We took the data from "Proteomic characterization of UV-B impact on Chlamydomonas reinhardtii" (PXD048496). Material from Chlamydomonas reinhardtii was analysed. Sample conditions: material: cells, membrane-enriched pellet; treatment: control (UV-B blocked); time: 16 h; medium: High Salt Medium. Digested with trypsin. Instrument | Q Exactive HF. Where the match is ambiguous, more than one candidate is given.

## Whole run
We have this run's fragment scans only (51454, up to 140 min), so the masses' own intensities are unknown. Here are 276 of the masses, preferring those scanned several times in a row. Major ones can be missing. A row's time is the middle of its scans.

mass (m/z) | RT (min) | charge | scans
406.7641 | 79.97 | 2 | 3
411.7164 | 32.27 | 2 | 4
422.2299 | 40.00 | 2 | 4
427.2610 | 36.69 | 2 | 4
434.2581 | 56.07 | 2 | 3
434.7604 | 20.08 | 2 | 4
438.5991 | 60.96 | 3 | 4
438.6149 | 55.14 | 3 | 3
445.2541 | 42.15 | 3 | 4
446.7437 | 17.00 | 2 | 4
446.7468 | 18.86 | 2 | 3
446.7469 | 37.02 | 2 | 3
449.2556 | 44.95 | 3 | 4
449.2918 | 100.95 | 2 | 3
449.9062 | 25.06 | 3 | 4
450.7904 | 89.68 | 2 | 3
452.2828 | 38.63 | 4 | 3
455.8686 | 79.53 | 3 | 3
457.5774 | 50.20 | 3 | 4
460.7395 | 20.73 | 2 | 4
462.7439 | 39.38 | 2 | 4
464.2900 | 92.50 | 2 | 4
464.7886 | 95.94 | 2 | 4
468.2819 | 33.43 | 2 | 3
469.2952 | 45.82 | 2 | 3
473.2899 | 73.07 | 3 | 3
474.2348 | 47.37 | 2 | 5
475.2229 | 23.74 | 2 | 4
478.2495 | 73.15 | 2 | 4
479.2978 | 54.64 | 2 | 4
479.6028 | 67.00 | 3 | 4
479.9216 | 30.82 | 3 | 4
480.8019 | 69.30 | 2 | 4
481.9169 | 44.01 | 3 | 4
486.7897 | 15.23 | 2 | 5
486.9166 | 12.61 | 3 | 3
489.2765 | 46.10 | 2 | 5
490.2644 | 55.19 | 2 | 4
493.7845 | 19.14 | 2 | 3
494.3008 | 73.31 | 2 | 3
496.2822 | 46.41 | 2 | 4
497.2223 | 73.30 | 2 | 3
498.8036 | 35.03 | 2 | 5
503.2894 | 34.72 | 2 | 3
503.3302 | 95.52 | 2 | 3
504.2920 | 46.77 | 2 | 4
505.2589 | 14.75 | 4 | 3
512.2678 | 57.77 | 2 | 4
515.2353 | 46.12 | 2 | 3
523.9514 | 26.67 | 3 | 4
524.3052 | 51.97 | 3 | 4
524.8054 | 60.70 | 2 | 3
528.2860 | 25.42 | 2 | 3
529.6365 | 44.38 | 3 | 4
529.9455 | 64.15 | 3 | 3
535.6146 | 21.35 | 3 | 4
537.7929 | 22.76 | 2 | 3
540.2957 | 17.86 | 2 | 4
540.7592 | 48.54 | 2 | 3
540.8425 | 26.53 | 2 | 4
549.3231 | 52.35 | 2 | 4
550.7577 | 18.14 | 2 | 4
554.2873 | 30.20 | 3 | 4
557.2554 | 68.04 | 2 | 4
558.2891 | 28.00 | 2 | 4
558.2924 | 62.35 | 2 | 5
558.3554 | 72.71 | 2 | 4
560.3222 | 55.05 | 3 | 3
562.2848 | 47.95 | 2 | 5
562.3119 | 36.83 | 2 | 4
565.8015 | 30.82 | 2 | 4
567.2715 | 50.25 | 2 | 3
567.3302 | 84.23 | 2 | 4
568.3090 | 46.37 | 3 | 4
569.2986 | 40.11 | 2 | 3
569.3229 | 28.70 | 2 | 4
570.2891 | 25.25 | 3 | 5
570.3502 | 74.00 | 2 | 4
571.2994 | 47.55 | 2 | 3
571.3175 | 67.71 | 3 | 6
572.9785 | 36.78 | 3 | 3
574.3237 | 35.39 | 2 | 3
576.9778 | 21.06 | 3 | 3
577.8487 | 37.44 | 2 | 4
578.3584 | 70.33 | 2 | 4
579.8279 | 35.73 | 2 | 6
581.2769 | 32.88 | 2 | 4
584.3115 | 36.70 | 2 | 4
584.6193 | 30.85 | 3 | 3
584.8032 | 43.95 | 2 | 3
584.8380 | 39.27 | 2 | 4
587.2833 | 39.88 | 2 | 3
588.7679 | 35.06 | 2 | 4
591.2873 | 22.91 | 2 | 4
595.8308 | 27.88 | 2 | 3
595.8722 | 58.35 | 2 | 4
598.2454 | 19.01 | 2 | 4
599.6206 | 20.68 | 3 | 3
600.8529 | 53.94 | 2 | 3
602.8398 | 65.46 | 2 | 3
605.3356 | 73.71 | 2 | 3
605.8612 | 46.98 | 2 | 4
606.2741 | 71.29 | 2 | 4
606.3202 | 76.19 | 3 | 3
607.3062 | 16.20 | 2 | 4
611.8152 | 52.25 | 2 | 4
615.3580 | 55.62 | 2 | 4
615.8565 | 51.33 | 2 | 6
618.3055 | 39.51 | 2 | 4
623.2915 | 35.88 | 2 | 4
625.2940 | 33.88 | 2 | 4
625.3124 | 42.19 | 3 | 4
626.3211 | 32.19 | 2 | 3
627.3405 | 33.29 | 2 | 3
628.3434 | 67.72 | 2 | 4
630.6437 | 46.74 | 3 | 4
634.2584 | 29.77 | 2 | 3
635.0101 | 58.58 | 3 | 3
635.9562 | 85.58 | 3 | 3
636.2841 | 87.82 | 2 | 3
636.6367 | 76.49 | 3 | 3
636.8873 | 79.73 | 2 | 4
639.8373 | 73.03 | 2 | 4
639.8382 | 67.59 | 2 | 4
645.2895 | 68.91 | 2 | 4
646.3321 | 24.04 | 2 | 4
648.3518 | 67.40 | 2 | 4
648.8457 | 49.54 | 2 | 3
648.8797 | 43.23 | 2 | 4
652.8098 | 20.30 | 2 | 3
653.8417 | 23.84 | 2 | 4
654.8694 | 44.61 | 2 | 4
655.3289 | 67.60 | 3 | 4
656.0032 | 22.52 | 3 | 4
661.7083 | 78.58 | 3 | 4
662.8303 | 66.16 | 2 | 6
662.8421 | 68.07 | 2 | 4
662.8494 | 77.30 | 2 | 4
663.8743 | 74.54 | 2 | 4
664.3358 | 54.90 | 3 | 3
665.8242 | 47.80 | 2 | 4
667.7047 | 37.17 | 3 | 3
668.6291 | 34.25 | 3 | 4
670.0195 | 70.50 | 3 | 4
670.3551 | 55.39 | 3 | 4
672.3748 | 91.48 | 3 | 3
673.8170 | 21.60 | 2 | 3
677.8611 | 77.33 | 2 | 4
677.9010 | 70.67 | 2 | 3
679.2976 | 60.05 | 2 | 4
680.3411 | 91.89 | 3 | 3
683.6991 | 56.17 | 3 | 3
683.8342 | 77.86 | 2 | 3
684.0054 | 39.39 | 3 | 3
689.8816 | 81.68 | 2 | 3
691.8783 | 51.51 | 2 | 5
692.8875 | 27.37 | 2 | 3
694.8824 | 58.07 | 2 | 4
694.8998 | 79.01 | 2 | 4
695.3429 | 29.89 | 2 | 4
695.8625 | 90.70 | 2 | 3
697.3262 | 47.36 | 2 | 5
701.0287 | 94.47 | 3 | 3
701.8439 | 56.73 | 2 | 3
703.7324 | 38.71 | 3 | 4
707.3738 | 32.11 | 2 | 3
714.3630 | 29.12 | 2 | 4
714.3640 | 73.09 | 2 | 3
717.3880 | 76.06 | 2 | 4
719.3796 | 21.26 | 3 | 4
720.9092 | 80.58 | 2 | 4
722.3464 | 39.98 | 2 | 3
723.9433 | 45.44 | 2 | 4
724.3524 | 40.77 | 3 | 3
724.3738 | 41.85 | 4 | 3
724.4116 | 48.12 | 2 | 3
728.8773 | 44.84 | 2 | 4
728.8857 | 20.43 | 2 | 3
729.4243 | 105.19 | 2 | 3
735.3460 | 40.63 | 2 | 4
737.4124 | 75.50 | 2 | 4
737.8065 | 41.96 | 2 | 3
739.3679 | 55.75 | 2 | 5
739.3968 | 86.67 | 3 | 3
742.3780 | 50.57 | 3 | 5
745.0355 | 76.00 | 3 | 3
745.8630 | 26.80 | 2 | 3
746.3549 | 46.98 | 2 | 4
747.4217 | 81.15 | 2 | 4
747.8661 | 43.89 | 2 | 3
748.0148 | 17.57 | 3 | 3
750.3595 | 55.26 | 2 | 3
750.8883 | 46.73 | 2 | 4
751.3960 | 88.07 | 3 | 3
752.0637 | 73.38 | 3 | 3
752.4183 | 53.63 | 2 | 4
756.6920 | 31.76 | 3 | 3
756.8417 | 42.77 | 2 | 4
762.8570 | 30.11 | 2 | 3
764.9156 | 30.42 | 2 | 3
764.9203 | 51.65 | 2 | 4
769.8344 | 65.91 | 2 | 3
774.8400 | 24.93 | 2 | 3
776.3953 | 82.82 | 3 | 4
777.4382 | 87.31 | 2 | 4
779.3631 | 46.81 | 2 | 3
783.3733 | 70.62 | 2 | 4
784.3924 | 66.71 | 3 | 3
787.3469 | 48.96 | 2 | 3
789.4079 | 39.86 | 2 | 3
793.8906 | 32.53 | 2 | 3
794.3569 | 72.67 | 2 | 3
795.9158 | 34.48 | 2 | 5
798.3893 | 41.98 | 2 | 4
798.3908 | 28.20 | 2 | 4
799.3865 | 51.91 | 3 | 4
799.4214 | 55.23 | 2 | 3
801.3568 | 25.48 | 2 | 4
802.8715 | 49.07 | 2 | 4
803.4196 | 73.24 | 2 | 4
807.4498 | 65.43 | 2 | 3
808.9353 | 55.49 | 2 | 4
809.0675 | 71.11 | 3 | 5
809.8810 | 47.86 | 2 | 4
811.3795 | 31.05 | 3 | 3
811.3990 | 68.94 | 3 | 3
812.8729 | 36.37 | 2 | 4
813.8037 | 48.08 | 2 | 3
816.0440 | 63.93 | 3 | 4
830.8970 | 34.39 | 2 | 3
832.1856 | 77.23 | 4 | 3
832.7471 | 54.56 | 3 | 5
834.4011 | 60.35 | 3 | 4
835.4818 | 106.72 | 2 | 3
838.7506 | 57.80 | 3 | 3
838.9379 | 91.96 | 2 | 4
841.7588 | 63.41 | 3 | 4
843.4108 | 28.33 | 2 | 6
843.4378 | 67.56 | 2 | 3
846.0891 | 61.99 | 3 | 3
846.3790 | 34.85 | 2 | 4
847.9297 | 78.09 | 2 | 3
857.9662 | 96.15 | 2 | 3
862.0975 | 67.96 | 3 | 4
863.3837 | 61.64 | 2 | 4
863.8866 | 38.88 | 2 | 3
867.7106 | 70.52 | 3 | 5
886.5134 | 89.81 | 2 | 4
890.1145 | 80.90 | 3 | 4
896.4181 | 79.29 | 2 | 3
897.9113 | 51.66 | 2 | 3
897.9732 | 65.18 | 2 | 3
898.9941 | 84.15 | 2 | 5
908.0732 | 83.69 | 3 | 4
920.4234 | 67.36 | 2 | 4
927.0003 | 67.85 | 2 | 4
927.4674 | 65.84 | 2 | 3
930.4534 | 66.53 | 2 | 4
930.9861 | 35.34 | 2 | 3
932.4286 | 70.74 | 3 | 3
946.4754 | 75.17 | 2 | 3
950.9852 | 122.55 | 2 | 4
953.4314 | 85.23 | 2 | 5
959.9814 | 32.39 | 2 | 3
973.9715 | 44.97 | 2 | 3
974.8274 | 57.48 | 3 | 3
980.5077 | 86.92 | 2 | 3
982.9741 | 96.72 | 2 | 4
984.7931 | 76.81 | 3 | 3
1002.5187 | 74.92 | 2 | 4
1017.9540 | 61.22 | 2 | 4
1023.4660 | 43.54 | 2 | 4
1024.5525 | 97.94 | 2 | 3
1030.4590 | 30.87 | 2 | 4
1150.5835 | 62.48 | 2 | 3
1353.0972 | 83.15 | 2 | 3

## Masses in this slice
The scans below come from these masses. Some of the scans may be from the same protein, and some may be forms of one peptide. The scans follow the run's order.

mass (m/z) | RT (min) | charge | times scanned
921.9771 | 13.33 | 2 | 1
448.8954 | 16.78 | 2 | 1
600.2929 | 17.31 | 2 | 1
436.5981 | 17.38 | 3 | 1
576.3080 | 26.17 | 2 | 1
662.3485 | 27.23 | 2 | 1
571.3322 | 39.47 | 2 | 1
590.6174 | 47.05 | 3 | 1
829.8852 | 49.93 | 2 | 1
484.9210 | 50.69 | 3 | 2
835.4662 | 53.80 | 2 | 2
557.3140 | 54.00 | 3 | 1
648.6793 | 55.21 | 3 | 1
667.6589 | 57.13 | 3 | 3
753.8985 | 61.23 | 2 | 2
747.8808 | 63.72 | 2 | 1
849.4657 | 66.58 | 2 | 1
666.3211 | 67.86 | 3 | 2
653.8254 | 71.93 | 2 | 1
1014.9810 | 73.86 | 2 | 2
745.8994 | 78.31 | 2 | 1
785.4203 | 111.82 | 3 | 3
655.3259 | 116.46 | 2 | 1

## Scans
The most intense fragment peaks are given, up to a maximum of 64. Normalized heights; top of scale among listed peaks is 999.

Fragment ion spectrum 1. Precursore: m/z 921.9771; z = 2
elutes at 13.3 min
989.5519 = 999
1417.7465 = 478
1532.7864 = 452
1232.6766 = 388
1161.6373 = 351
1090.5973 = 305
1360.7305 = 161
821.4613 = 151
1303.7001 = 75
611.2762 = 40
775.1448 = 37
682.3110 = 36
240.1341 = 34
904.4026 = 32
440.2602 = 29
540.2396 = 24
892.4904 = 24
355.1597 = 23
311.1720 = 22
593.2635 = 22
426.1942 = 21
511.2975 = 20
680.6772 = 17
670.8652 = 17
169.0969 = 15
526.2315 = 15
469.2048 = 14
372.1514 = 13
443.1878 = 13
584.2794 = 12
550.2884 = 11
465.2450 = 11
Leading candidate: YGLGYGAVVVRPDSAYR, toss-up, 55%
Matched peaks:
593.26 b6-H2O
611.28 b6
682.31 b7
1161.64 y10
1232.68 b12

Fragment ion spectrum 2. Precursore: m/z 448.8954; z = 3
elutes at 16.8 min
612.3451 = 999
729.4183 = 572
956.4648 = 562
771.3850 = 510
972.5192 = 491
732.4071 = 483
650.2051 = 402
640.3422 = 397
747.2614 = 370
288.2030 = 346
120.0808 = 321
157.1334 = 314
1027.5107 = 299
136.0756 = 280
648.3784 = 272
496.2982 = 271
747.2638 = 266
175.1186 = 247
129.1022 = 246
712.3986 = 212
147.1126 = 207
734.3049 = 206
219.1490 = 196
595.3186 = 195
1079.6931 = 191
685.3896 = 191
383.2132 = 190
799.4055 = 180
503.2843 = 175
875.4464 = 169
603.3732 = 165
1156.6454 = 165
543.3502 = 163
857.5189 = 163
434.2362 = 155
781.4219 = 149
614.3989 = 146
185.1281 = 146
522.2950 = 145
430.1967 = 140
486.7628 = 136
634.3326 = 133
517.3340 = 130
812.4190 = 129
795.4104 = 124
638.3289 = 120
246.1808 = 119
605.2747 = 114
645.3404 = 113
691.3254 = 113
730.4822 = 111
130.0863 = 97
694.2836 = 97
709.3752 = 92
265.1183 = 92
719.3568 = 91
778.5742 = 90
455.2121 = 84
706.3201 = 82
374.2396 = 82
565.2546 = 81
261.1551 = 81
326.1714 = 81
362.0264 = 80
Leading candidate: VFAAGQMHELGGK, near certain, 99%
Matched peaks:
120.08 immonium F
129.10 y1-H2O
130.09 y1-NH3
147.11 y1
219.15 a2
261.16 y3
374.24 y4
503.28 y5
640.34 y6
771.39 y7
956.46 y9
1027.51 y10

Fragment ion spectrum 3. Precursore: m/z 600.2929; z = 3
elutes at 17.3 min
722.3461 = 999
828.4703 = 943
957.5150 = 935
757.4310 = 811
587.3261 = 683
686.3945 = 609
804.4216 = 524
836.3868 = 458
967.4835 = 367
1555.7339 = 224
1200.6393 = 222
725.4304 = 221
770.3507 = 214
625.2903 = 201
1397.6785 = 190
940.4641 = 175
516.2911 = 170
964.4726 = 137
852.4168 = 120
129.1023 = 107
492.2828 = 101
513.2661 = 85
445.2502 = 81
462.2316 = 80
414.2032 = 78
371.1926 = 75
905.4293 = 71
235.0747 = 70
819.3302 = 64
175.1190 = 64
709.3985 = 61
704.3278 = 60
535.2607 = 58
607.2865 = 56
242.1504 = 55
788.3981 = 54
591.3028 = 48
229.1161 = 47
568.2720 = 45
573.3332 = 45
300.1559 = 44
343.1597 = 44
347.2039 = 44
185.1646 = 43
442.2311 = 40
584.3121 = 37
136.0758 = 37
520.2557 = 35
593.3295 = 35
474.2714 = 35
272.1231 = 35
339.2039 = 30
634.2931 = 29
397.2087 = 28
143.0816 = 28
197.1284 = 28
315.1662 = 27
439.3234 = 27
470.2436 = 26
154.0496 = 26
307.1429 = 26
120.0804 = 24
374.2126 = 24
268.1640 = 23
Leading candidate: KLDDSEFKNPYDTAR, near certain, 99%
Matched peaks:
120.08 immonium F
136.08 immonium Y
175.12 y1
339.20 b3-H2O
347.20 y3
462.23 y4
607.29 y5-H2O
625.29 y5
704.33 y6-H2O
722.35 y6
770.35 y13-H2O^2+
836.39 y7
964.47 y8
Probable co-eluting peptide: AAVEAAVAAAQAR, 2+, precursor 599.83. Ions: b2 143.08, b3 242.15, b4 371.19, y3 374.21, b5 442.23, y4 445.25, b6 513.27, y5 516.29, y6 587.33, y7 686.39, y8 757.43, y9 828.47, y10 957.52

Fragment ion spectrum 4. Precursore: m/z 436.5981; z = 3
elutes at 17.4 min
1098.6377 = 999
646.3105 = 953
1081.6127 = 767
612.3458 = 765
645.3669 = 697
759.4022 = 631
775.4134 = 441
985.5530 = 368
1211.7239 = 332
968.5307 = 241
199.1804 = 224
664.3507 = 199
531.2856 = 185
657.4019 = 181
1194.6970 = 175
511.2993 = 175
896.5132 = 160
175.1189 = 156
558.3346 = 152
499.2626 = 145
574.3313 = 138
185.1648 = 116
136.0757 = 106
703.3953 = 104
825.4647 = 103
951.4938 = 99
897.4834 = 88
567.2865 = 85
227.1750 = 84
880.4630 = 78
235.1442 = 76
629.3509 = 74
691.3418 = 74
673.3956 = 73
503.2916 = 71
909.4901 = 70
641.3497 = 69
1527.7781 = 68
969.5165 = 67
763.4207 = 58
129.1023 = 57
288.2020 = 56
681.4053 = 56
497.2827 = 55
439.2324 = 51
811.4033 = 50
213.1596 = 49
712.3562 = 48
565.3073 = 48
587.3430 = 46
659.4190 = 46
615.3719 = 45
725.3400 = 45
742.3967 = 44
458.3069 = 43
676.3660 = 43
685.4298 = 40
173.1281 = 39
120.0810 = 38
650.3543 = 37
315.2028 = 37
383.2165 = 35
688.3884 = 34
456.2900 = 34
Leading candidate: LLLATERPPAAR, near certain, 99%
Matched peaks:
175.12 y1
199.18 a2
227.18 b2
511.30 y5
558.33 b11-H2O^2+
880.46 y8-NH3
897.48 y8
951.49 y9-NH3
968.53 y9
1081.61 y10
1194.70 y11

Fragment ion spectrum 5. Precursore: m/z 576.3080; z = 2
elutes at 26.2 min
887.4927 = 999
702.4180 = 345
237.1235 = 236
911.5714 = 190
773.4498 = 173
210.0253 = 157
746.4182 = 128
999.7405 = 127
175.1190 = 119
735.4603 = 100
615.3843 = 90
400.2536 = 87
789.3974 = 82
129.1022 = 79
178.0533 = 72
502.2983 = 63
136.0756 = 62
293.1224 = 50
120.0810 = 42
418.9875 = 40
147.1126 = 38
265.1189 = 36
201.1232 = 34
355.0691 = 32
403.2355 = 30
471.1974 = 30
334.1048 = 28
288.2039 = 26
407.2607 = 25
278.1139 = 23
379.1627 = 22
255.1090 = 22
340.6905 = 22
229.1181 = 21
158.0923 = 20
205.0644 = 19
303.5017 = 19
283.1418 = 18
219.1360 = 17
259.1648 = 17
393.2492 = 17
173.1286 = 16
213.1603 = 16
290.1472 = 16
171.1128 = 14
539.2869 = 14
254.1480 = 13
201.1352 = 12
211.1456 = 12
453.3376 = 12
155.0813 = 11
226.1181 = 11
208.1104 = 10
Leading candidate: TYNASIVLDR, near certain, 99%
Matched peaks:
136.08 immonium Y
158.09 y1-NH3
173.13 int SI-CO
175.12 y1
201.12 int SI
213.16 int IV
229.12 int LD
237.12 a2
265.12 b2
278.11 int YN
290.15 y2
379.16 b3
403.24 y3
502.30 y4
615.38 y5
702.42 y6
773.45 y7
887.49 y8

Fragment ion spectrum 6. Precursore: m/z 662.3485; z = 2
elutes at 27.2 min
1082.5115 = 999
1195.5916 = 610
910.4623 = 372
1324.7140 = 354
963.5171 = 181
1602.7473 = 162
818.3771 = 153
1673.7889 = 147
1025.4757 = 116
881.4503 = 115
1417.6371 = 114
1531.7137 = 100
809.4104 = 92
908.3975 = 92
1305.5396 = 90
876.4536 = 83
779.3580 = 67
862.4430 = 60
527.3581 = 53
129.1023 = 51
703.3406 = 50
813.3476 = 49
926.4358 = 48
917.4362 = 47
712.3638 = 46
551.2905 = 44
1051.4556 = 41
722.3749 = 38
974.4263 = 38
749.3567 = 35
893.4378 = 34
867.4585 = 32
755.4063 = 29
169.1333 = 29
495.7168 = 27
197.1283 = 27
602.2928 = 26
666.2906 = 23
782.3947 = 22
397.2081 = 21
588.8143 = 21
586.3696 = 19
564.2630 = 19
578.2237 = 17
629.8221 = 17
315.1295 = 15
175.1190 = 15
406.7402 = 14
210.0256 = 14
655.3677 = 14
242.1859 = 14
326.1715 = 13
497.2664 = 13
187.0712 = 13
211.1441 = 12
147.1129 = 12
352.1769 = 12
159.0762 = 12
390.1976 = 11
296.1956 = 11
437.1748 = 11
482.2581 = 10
Leading candidate: KLGDTSSLREAF, near certain, 99%
Matched peaks:
242.19 b2
397.21 b4-NH3
497.27 b5-H2O
722.37 y6
809.41 y7
893.44 y8-NH3
910.46 y8
1025.48 y9
1082.51 y10
1195.59 y11

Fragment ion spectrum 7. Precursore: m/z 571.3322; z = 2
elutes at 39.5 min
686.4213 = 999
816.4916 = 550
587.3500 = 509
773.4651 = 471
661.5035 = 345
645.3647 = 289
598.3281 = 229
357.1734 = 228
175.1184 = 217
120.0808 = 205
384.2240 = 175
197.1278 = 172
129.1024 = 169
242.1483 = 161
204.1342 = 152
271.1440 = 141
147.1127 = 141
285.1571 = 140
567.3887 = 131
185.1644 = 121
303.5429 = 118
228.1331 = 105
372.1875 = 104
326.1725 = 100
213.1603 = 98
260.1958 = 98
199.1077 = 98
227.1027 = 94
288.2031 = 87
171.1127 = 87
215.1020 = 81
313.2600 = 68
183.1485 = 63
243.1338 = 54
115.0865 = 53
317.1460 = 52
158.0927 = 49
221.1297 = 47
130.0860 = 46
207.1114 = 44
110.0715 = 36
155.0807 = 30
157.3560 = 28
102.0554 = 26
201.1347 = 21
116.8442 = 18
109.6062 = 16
Leading candidate: AAVDVVGNLVGK, near certain, 99%
Matched peaks:
115.09 a2
129.10 y1-H2O
130.09 y1-NH3
147.11 y1
204.13 y2
242.15 b3
285.16 int GNL
357.17 b4
384.22 int VGNL
587.35 y6
686.42 y7

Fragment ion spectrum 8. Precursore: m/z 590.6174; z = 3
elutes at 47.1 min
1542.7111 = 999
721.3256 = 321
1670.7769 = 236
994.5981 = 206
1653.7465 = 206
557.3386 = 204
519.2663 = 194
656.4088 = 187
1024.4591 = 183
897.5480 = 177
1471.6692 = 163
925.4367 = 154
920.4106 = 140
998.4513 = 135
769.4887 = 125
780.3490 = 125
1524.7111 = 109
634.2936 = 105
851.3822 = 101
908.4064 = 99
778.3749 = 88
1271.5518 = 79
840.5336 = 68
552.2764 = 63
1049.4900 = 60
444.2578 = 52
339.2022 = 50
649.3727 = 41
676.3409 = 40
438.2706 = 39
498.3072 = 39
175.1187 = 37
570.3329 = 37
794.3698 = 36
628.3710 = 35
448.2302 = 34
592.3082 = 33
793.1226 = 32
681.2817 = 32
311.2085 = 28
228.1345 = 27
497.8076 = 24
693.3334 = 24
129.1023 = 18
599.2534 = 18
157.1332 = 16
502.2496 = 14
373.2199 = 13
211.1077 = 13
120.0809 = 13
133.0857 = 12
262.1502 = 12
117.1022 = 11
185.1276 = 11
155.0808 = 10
Leading candidate: VQASLAEGASLSDAWSR with a sodium ion in place of a proton (+21.982 Da); the site is not settled, very likely, 90%
Matched peaks:
157.13 int LA-CO
175.12 y1
185.13 int LA
211.11 b2-NH3
228.13 b2
262.15 y2
448.23 y3
519.27 y4
634.29 y5
721.33 y6
778.37 b8
1049.49 y10
1271.55 y12
1471.67 y14
1524.71 y15-H2O
1542.71 y15
1653.75 y16-NH3
1670.78 y16

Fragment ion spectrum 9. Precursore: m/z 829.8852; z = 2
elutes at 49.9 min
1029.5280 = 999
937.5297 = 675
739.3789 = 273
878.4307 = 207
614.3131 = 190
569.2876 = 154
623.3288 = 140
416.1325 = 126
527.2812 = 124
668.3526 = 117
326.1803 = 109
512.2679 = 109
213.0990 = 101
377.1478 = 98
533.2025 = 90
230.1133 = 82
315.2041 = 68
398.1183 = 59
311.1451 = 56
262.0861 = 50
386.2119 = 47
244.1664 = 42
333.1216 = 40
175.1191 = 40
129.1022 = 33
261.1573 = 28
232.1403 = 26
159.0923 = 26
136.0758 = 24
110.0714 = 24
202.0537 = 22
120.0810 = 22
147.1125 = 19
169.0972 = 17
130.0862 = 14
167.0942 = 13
Leading candidate: TGAM[Oxidation]NSGDGIAVGWLGH, near certain, 99%
Matched peaks:
110.07 immonium H
159.09 immonium W
213.10 y2
230.11 b3
326.18 y3
333.12 int AM[Oxidation]N
377.15 b4
512.27 y4
569.29 y5
668.35 y6
739.38 y7

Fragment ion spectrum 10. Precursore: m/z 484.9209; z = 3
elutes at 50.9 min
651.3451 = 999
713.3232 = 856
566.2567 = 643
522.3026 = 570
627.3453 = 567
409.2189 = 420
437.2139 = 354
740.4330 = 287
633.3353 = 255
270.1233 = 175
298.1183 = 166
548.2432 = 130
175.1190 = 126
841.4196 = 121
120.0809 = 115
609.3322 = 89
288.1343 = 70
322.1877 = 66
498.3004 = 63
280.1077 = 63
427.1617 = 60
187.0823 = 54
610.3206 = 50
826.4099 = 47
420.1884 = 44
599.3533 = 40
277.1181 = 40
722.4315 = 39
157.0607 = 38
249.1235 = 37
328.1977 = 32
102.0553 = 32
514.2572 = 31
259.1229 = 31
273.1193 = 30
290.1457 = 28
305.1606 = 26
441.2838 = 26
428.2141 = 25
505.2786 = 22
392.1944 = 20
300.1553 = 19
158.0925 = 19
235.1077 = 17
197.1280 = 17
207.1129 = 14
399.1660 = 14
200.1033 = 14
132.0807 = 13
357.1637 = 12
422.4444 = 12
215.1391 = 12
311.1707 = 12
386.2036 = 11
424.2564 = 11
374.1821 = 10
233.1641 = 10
Leading candidate: KAQLGEIFEFDR, near certain, 99%
Matched peaks:
102.06 immonium E
120.08 immonium F
158.09 y1-NH3
175.12 y1
200.10 int AQ
249.12 int FE-CO
273.12 y2-NH3
277.12 int FE
290.15 y2
300.16 int LGE
311.17 b3-NH3
328.20 b3
357.16 y5^2+
420.19 y3-NH3
424.26 b4-NH3
428.21 int QLGE
437.21 y3
441.28 b4
498.30 b5
548.24 y4-H2O
566.26 y4
599.35 a6
609.33 b6-H2O
610.32 b6-NH3
627.35 b6
713.32 y5
740.43 b7
826.41 y6

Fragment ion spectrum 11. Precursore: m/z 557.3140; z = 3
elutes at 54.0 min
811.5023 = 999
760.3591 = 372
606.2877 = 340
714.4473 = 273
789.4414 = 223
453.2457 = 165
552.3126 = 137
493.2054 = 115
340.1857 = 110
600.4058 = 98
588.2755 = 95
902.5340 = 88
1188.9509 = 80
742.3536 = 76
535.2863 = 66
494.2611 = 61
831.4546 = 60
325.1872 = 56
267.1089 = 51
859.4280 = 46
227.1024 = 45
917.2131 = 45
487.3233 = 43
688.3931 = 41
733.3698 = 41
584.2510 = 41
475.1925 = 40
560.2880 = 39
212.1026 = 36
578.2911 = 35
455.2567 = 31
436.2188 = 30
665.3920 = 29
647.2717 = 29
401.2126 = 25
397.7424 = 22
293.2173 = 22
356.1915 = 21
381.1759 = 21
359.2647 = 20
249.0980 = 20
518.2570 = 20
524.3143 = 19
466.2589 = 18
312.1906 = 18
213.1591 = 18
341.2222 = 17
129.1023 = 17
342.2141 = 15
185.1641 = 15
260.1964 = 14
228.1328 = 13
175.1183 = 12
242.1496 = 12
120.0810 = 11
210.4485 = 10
Leading candidate: EHPEIPGVPNLQVIK, near certain, 99%
Matched peaks:
129.10 y1-H2O
185.16 int VI-CO
212.10 int PN
213.16 int VI
227.10 int PE
228.13 int NL
242.15 int LQ
249.10 b2-H2O
260.20 y2
267.11 b2
325.19 int PNL
340.19 int PEI
356.19 int NLQ
359.26 y3
397.74 y7-NH3^2+
453.25 int PNLQ
475.19 b4-H2O
487.32 y4
493.21 b4
494.26 int PEIPG
524.31 y10-NH3^2+
552.31 int PNLQV
578.29 a5
588.28 b5-H2O
600.41 y5
606.29 b5
714.45 y6
742.35 b7-H2O
760.36 b7
811.50 y7
859.43 b8

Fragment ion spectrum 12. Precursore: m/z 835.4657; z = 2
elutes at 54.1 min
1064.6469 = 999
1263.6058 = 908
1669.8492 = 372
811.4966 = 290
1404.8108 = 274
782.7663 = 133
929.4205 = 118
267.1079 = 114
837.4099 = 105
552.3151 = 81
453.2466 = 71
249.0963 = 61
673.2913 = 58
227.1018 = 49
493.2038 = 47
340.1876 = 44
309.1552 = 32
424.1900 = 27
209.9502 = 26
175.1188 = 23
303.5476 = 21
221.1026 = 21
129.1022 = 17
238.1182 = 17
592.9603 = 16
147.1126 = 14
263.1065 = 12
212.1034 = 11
The same neutral mass as scan 11, at another charge and at about the same time. Recurring here: scan 11's b2, b4 and y7.
Leading candidate: EHPEIPGVPNLQVIK, very likely, 90%
Matched peaks:
129.10 y1-H2O
147.11 y1
249.10 b2-H2O
267.11 b2
340.19 int PEI
453.25 int PNLQ
493.20 b4
552.32 int PNLQV
811.50 y7
1064.65 y10

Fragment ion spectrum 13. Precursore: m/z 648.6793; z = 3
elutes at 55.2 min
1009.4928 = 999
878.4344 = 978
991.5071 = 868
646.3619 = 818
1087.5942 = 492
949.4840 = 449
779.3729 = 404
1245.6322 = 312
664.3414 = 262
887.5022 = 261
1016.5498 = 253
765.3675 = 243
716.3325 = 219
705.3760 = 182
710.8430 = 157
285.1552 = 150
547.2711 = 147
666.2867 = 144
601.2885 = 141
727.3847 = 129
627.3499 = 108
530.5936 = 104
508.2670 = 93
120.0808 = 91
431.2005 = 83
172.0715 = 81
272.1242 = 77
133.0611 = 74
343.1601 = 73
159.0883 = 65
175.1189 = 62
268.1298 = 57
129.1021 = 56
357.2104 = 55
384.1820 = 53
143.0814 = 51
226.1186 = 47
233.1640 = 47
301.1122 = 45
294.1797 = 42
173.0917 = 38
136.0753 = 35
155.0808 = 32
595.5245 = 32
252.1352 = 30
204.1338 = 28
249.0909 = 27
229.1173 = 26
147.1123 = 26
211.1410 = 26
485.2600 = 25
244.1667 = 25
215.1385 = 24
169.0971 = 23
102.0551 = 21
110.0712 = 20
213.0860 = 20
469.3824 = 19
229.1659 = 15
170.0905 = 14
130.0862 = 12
Leading candidate: AAEALAATSAAEAVEELKAK, likely, 80%
Matched peaks:
102.06 immonium E
129.10 y1-H2O
130.09 y1-NH3
143.08 b2
147.11 y1
272.12 b3
343.16 b4
887.50 y8
1016.55 y9
1087.59 y10

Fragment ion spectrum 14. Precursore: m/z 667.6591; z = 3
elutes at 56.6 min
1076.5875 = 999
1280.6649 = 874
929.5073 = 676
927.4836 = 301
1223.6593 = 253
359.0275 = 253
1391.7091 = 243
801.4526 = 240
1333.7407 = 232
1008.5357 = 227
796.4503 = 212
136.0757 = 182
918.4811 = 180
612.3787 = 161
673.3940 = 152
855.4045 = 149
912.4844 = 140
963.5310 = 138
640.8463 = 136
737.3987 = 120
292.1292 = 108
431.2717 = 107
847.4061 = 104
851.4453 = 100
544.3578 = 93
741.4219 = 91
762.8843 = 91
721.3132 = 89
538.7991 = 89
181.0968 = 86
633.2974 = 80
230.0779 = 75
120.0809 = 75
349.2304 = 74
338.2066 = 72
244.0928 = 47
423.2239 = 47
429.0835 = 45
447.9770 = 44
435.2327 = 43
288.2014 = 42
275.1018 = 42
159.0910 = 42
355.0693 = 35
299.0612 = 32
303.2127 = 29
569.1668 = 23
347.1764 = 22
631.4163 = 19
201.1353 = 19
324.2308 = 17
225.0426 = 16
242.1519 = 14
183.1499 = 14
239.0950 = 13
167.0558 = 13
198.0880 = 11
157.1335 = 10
Leading candidate: YQWDQGFFQQEIQKR, near certain, 99%
Matched peaks:
120.08 immonium F
136.08 immonium Y
159.09 immonium W
242.15 int IQ
244.09 int DQ
275.10 b2-NH3
292.13 b2
303.21 y2
431.27 y3
538.80 y8^2+
544.36 y4
640.85 y10^2+
673.39 y5
801.45 y6
912.48 y7-NH3
929.51 y7
1076.59 y8
1223.66 y9
1280.66 y10
1391.71 y11-NH3

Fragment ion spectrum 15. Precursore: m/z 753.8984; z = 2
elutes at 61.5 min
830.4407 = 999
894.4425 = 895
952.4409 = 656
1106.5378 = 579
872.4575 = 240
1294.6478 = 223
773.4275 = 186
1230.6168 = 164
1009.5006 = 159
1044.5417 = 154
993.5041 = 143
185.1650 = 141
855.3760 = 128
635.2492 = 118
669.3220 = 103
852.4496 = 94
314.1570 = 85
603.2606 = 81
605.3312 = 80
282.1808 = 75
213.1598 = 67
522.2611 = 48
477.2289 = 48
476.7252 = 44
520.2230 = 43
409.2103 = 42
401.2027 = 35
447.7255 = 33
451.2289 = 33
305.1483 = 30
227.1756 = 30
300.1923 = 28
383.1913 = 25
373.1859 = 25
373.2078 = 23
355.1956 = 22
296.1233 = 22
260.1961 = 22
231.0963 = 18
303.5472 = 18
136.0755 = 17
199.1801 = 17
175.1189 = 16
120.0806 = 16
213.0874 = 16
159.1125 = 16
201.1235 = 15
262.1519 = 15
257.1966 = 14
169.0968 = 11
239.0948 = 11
Leading candidate: VISVDVPQFM[Oxidation]DLK, near certain, 99%
Matched peaks:
120.08 immonium F
185.17 a2
213.16 b2
260.20 y2
282.18 b3-H2O
300.19 b3
373.19 int PQF
401.20 int SVDV
447.73 y7^2+
520.22 int PQFM[Oxidation]
522.26 y4
605.33 y5-CH4SO
635.25 int PQFM[Oxidation]D
669.32 y5
830.44 y7-CH4SO
894.44 y7
993.50 y8
1044.54 y9-CH4SO
1294.65 y11

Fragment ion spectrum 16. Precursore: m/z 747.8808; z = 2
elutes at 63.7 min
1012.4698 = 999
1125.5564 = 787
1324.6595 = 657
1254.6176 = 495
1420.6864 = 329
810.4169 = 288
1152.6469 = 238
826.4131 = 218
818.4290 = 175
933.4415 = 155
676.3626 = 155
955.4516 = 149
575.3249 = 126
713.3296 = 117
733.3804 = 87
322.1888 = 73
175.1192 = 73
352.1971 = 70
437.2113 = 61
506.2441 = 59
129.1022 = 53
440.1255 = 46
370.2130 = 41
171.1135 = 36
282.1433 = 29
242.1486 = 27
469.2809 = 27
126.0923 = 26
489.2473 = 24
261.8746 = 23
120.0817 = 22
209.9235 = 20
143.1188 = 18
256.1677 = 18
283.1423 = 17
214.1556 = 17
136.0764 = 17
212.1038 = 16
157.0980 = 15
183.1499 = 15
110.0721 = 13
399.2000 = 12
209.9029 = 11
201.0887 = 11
Compared with scan 10, the neutral mass is about 42.01 Da heavier. Recurring here: that scan's y1, y3, y5 and y6. Moved by the same mass: scan 10's b3 to 370.21.
Leading candidate: [Acetyl]-KAQLGEIFEFDR, likely, 80% or K[Acetyl]AQLGEIFEFDR, long shot, 10%
Matched peaks (first sequence):
120.08 immonium F
143.12 a1
171.11 b1
175.12 y1
214.16 a2
242.15 b2
352.20 b3-H2O
370.21 b3
437.21 y3
713.33 y5
826.41 y6
955.45 y7
1012.47 y8
1125.56 y9
1324.66 y11

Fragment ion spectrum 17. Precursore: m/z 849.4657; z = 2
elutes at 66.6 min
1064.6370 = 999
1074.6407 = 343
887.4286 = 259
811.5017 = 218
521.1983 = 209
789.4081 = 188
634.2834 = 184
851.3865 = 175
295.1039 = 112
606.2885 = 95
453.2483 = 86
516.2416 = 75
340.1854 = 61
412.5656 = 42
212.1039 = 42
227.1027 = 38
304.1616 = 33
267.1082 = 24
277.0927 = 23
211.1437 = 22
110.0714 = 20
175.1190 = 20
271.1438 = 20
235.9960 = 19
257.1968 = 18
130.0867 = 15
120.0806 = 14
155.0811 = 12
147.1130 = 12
Leading candidate: [Formyl]-EHPEIPGVPNLQVIK, long shot, 35%
Matched peaks:
110.07 immonium H
130.09 y1-NH3
147.11 y1
155.08 int PG
211.14 int IP
212.10 int PN
227.10 int PE
267.11 a2
277.09 b2-H2O
295.10 b2
340.19 int PEI
453.25 int PNLQ
521.20 b4
606.29 a5
634.28 b5
811.50 y7
887.43 b8
1064.64 y10

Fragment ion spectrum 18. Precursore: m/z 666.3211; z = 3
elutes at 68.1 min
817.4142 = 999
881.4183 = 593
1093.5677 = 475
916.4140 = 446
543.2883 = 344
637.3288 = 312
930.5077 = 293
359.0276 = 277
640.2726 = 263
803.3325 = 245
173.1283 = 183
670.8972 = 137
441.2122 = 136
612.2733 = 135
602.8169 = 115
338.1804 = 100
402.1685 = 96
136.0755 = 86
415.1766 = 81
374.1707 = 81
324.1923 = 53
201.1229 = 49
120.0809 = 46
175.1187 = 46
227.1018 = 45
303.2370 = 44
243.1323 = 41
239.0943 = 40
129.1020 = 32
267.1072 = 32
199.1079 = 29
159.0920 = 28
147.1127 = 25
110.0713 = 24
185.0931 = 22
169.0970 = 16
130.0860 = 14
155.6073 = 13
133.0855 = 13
Leading candidate: SIPEFEHYLPM[Oxidation]GLEYR, very likely, 90%
Matched peaks:
110.07 immonium H
120.08 immonium F
136.08 immonium Y
173.13 a2
175.12 y1
201.12 b2
338.18 y2
374.17 int PEF
441.21 y7^2+
637.33 y5
640.27 int PEFEH
803.33 int PEFEHY
817.41 y7-CH4SO
881.42 y7
930.51 y8-CH4SO
1093.57 y9-CH4SO

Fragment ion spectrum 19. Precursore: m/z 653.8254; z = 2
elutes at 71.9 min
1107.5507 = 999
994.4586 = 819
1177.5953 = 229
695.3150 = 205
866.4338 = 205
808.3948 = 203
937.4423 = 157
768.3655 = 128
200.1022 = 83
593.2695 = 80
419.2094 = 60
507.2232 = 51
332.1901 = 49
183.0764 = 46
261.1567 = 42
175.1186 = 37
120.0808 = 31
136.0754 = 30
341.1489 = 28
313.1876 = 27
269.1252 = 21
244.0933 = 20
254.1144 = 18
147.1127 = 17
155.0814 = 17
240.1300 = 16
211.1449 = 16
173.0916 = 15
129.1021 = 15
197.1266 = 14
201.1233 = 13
Leading candidate: AQLGEIFEFD[Dehydrated]R, very likely, 85%
Matched peaks:
120.08 immonium F
175.12 y1
183.08 b2-NH3
200.10 b2
313.19 b3
419.21 y3
695.32 y5
808.39 y6
937.44 y7
994.46 y8
1107.55 y9

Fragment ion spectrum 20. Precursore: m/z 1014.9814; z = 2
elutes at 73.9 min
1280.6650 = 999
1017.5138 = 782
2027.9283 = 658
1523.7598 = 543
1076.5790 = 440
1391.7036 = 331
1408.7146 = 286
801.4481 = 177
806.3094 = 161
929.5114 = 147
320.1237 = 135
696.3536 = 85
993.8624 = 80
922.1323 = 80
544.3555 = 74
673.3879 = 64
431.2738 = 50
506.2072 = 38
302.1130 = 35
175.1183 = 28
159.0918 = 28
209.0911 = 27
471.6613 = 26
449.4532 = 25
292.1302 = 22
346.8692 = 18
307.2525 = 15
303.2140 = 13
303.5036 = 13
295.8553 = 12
Against scan 14, the neutral mass is about 27.99 Da heavier. Shared peaks include scan 14's y2, y3, y4, y5, y6, y7, y8 and y10. Shifted by that mass: scan 14's b2 to 320.12.
Leading candidate: [Formyl]-YQWDQGFFQQEIQKR, very likely, 90%
Matched peaks:
159.09 immonium W
175.12 y1
292.13 a2
302.11 b2-H2O
303.21 y2
320.12 b2
431.27 y3
506.21 b3
544.36 y4
673.39 y5
696.35 y11-NH3^2+
801.45 y6
806.31 b6
929.51 y7
1076.58 y8
1280.67 y10
1391.70 y11-NH3
1408.71 y11
1523.76 y12

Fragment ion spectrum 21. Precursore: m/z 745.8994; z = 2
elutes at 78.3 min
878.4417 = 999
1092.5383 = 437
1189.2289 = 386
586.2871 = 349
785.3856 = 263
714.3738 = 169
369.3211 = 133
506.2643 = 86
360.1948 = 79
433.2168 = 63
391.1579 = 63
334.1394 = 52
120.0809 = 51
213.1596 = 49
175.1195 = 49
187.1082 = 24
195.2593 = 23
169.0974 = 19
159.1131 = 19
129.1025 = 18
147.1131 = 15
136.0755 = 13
Against scan 15, this peptide measures about 16.00 Da lighter. The peaks in common include scan 15's b2. Moved by the same mass: that scan's y4 to 506.26, y7 to 878.44.
Leading candidate: VISVDVPQFMDLK, very likely, 90%
Matched peaks:
120.08 immonium F
129.10 y1-H2O
147.11 y1
159.11 int SV-CO
169.10 int SV-H2O
187.11 int SV
213.16 b2
506.26 y4
878.44 y7
1092.54 y9

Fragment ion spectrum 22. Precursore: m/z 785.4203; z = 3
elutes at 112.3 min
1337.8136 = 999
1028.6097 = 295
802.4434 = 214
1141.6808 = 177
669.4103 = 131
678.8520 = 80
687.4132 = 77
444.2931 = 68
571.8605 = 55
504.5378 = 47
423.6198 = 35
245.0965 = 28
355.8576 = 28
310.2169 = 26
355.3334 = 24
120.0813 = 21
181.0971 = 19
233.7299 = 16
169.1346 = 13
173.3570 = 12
Leading candidate: M[Oxidation]PTFFETFPVLLLDKDGIVR, very likely, 90%
Matched peaks:
120.08 immonium F
181.10 b2-CH4SO
245.10 b2
444.29 y4
669.41 y12^2+
687.41 y6
802.44 y7
1028.61 y9
1337.81 y12

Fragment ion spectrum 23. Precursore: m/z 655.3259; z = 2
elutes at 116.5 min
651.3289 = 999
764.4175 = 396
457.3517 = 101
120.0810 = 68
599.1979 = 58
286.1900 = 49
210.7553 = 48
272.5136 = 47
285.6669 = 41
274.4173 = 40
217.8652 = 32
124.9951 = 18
Leading candidate: [Gln->pyro-Glu]-QGMFVLPFMTR, toss-up, 60%
Matched peaks:
120.08 immonium F
651.33 y5
764.42 y6

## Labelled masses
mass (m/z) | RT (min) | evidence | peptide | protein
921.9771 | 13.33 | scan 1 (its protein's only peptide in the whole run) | YGLGYGAVVVRPDSAYR (uncertain) | SRCR domain-containing protein (A0A2K3CT62), if the peptide is right (rests on one peptide)
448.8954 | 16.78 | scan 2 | VFAAGQMHELGGK | RRM domain-containing protein (A0A2K3D5I3)
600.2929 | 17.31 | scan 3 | KLDDSEFKNPYDTAR | RRM domain-containing protein (A8HQ72)
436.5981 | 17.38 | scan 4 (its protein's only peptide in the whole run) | LLLATERPPAAR | SET domain-containing protein (A0A2K3DGZ7) (rests on one peptide)
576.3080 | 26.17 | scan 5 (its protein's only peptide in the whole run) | TYNASIVLDR | DNA topoisomerase I (A0A2K3DXL6) (rests on one peptide)
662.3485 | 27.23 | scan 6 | KLGDTSSLREAF | psbB
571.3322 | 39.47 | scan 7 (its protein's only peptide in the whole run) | AAVDVVGNLVGK | ADP,ATP carrier protein (A0A2K3D0D7) (rests on one peptide)
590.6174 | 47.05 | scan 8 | VQASLAEGASLSDAWSR plus a sodium ion in place of a proton (+21.982 Da), site not determined | psbB
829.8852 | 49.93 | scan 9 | TGAM[Oxidation]NSGDGIAVGWLGH | psbB
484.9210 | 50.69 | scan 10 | KAQLGEIFEFDR | psbB
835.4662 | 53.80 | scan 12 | EHPEIPGVPNLQVIK | Plectin/eS10 N-terminal domain-containing protein (A8J4Q3)
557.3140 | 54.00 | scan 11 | EHPEIPGVPNLQVIK | Plectin/eS10 N-terminal domain-containing protein (A8J4Q3)
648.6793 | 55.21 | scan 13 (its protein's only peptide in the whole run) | AAEALAATSAAEAVEELKAK (uncertain) | RSP2, if the peptide is right (rests on one peptide)
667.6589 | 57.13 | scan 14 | YQWDQGFFQQEIQKR | psbB
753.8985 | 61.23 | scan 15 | VISVDVPQFM[Oxidation]DLK | Elongation factor P (A0A2K3CSJ6)
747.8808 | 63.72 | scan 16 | [Acetyl]-KAQLGEIFEFDR (site uncertain) | psbB
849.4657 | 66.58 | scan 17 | [Formyl]-EHPEIPGVPNLQVIK (only a guess) | Plectin/eS10 N-terminal domain-containing protein (A8J4Q3), if the peptide is right
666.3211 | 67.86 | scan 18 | SIPEFEHYLPM[Oxidation]GLEYR | Uncharacterized protein (A8JHV4)
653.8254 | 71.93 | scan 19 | AQLGEIFEFD[Dehydrated]R | psbB
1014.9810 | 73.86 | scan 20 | [Formyl]-YQWDQGFFQQEIQKR | psbB
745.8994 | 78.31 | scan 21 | VISVDVPQFMDLK | Elongation factor P (A0A2K3CSJ6)
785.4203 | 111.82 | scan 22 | M[Oxidation]PTFFETFPVLLLDKDGIVR | psbB
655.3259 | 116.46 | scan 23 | [Gln->pyro-Glu]-QGMFVLPFMTR (uncertain) | psbB, if the peptide is right

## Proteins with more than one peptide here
- Scans 6, 8, 9, 10, 14, 16, 19, 20 and 22: 7 peptides of Photosystem II CP47 reaction center protein (psbB, P37255). These scans cover residues 273-304, 327-343, 359-378, 423-434 and 497-508 of its 508 residues. Scan 23 may belong here too.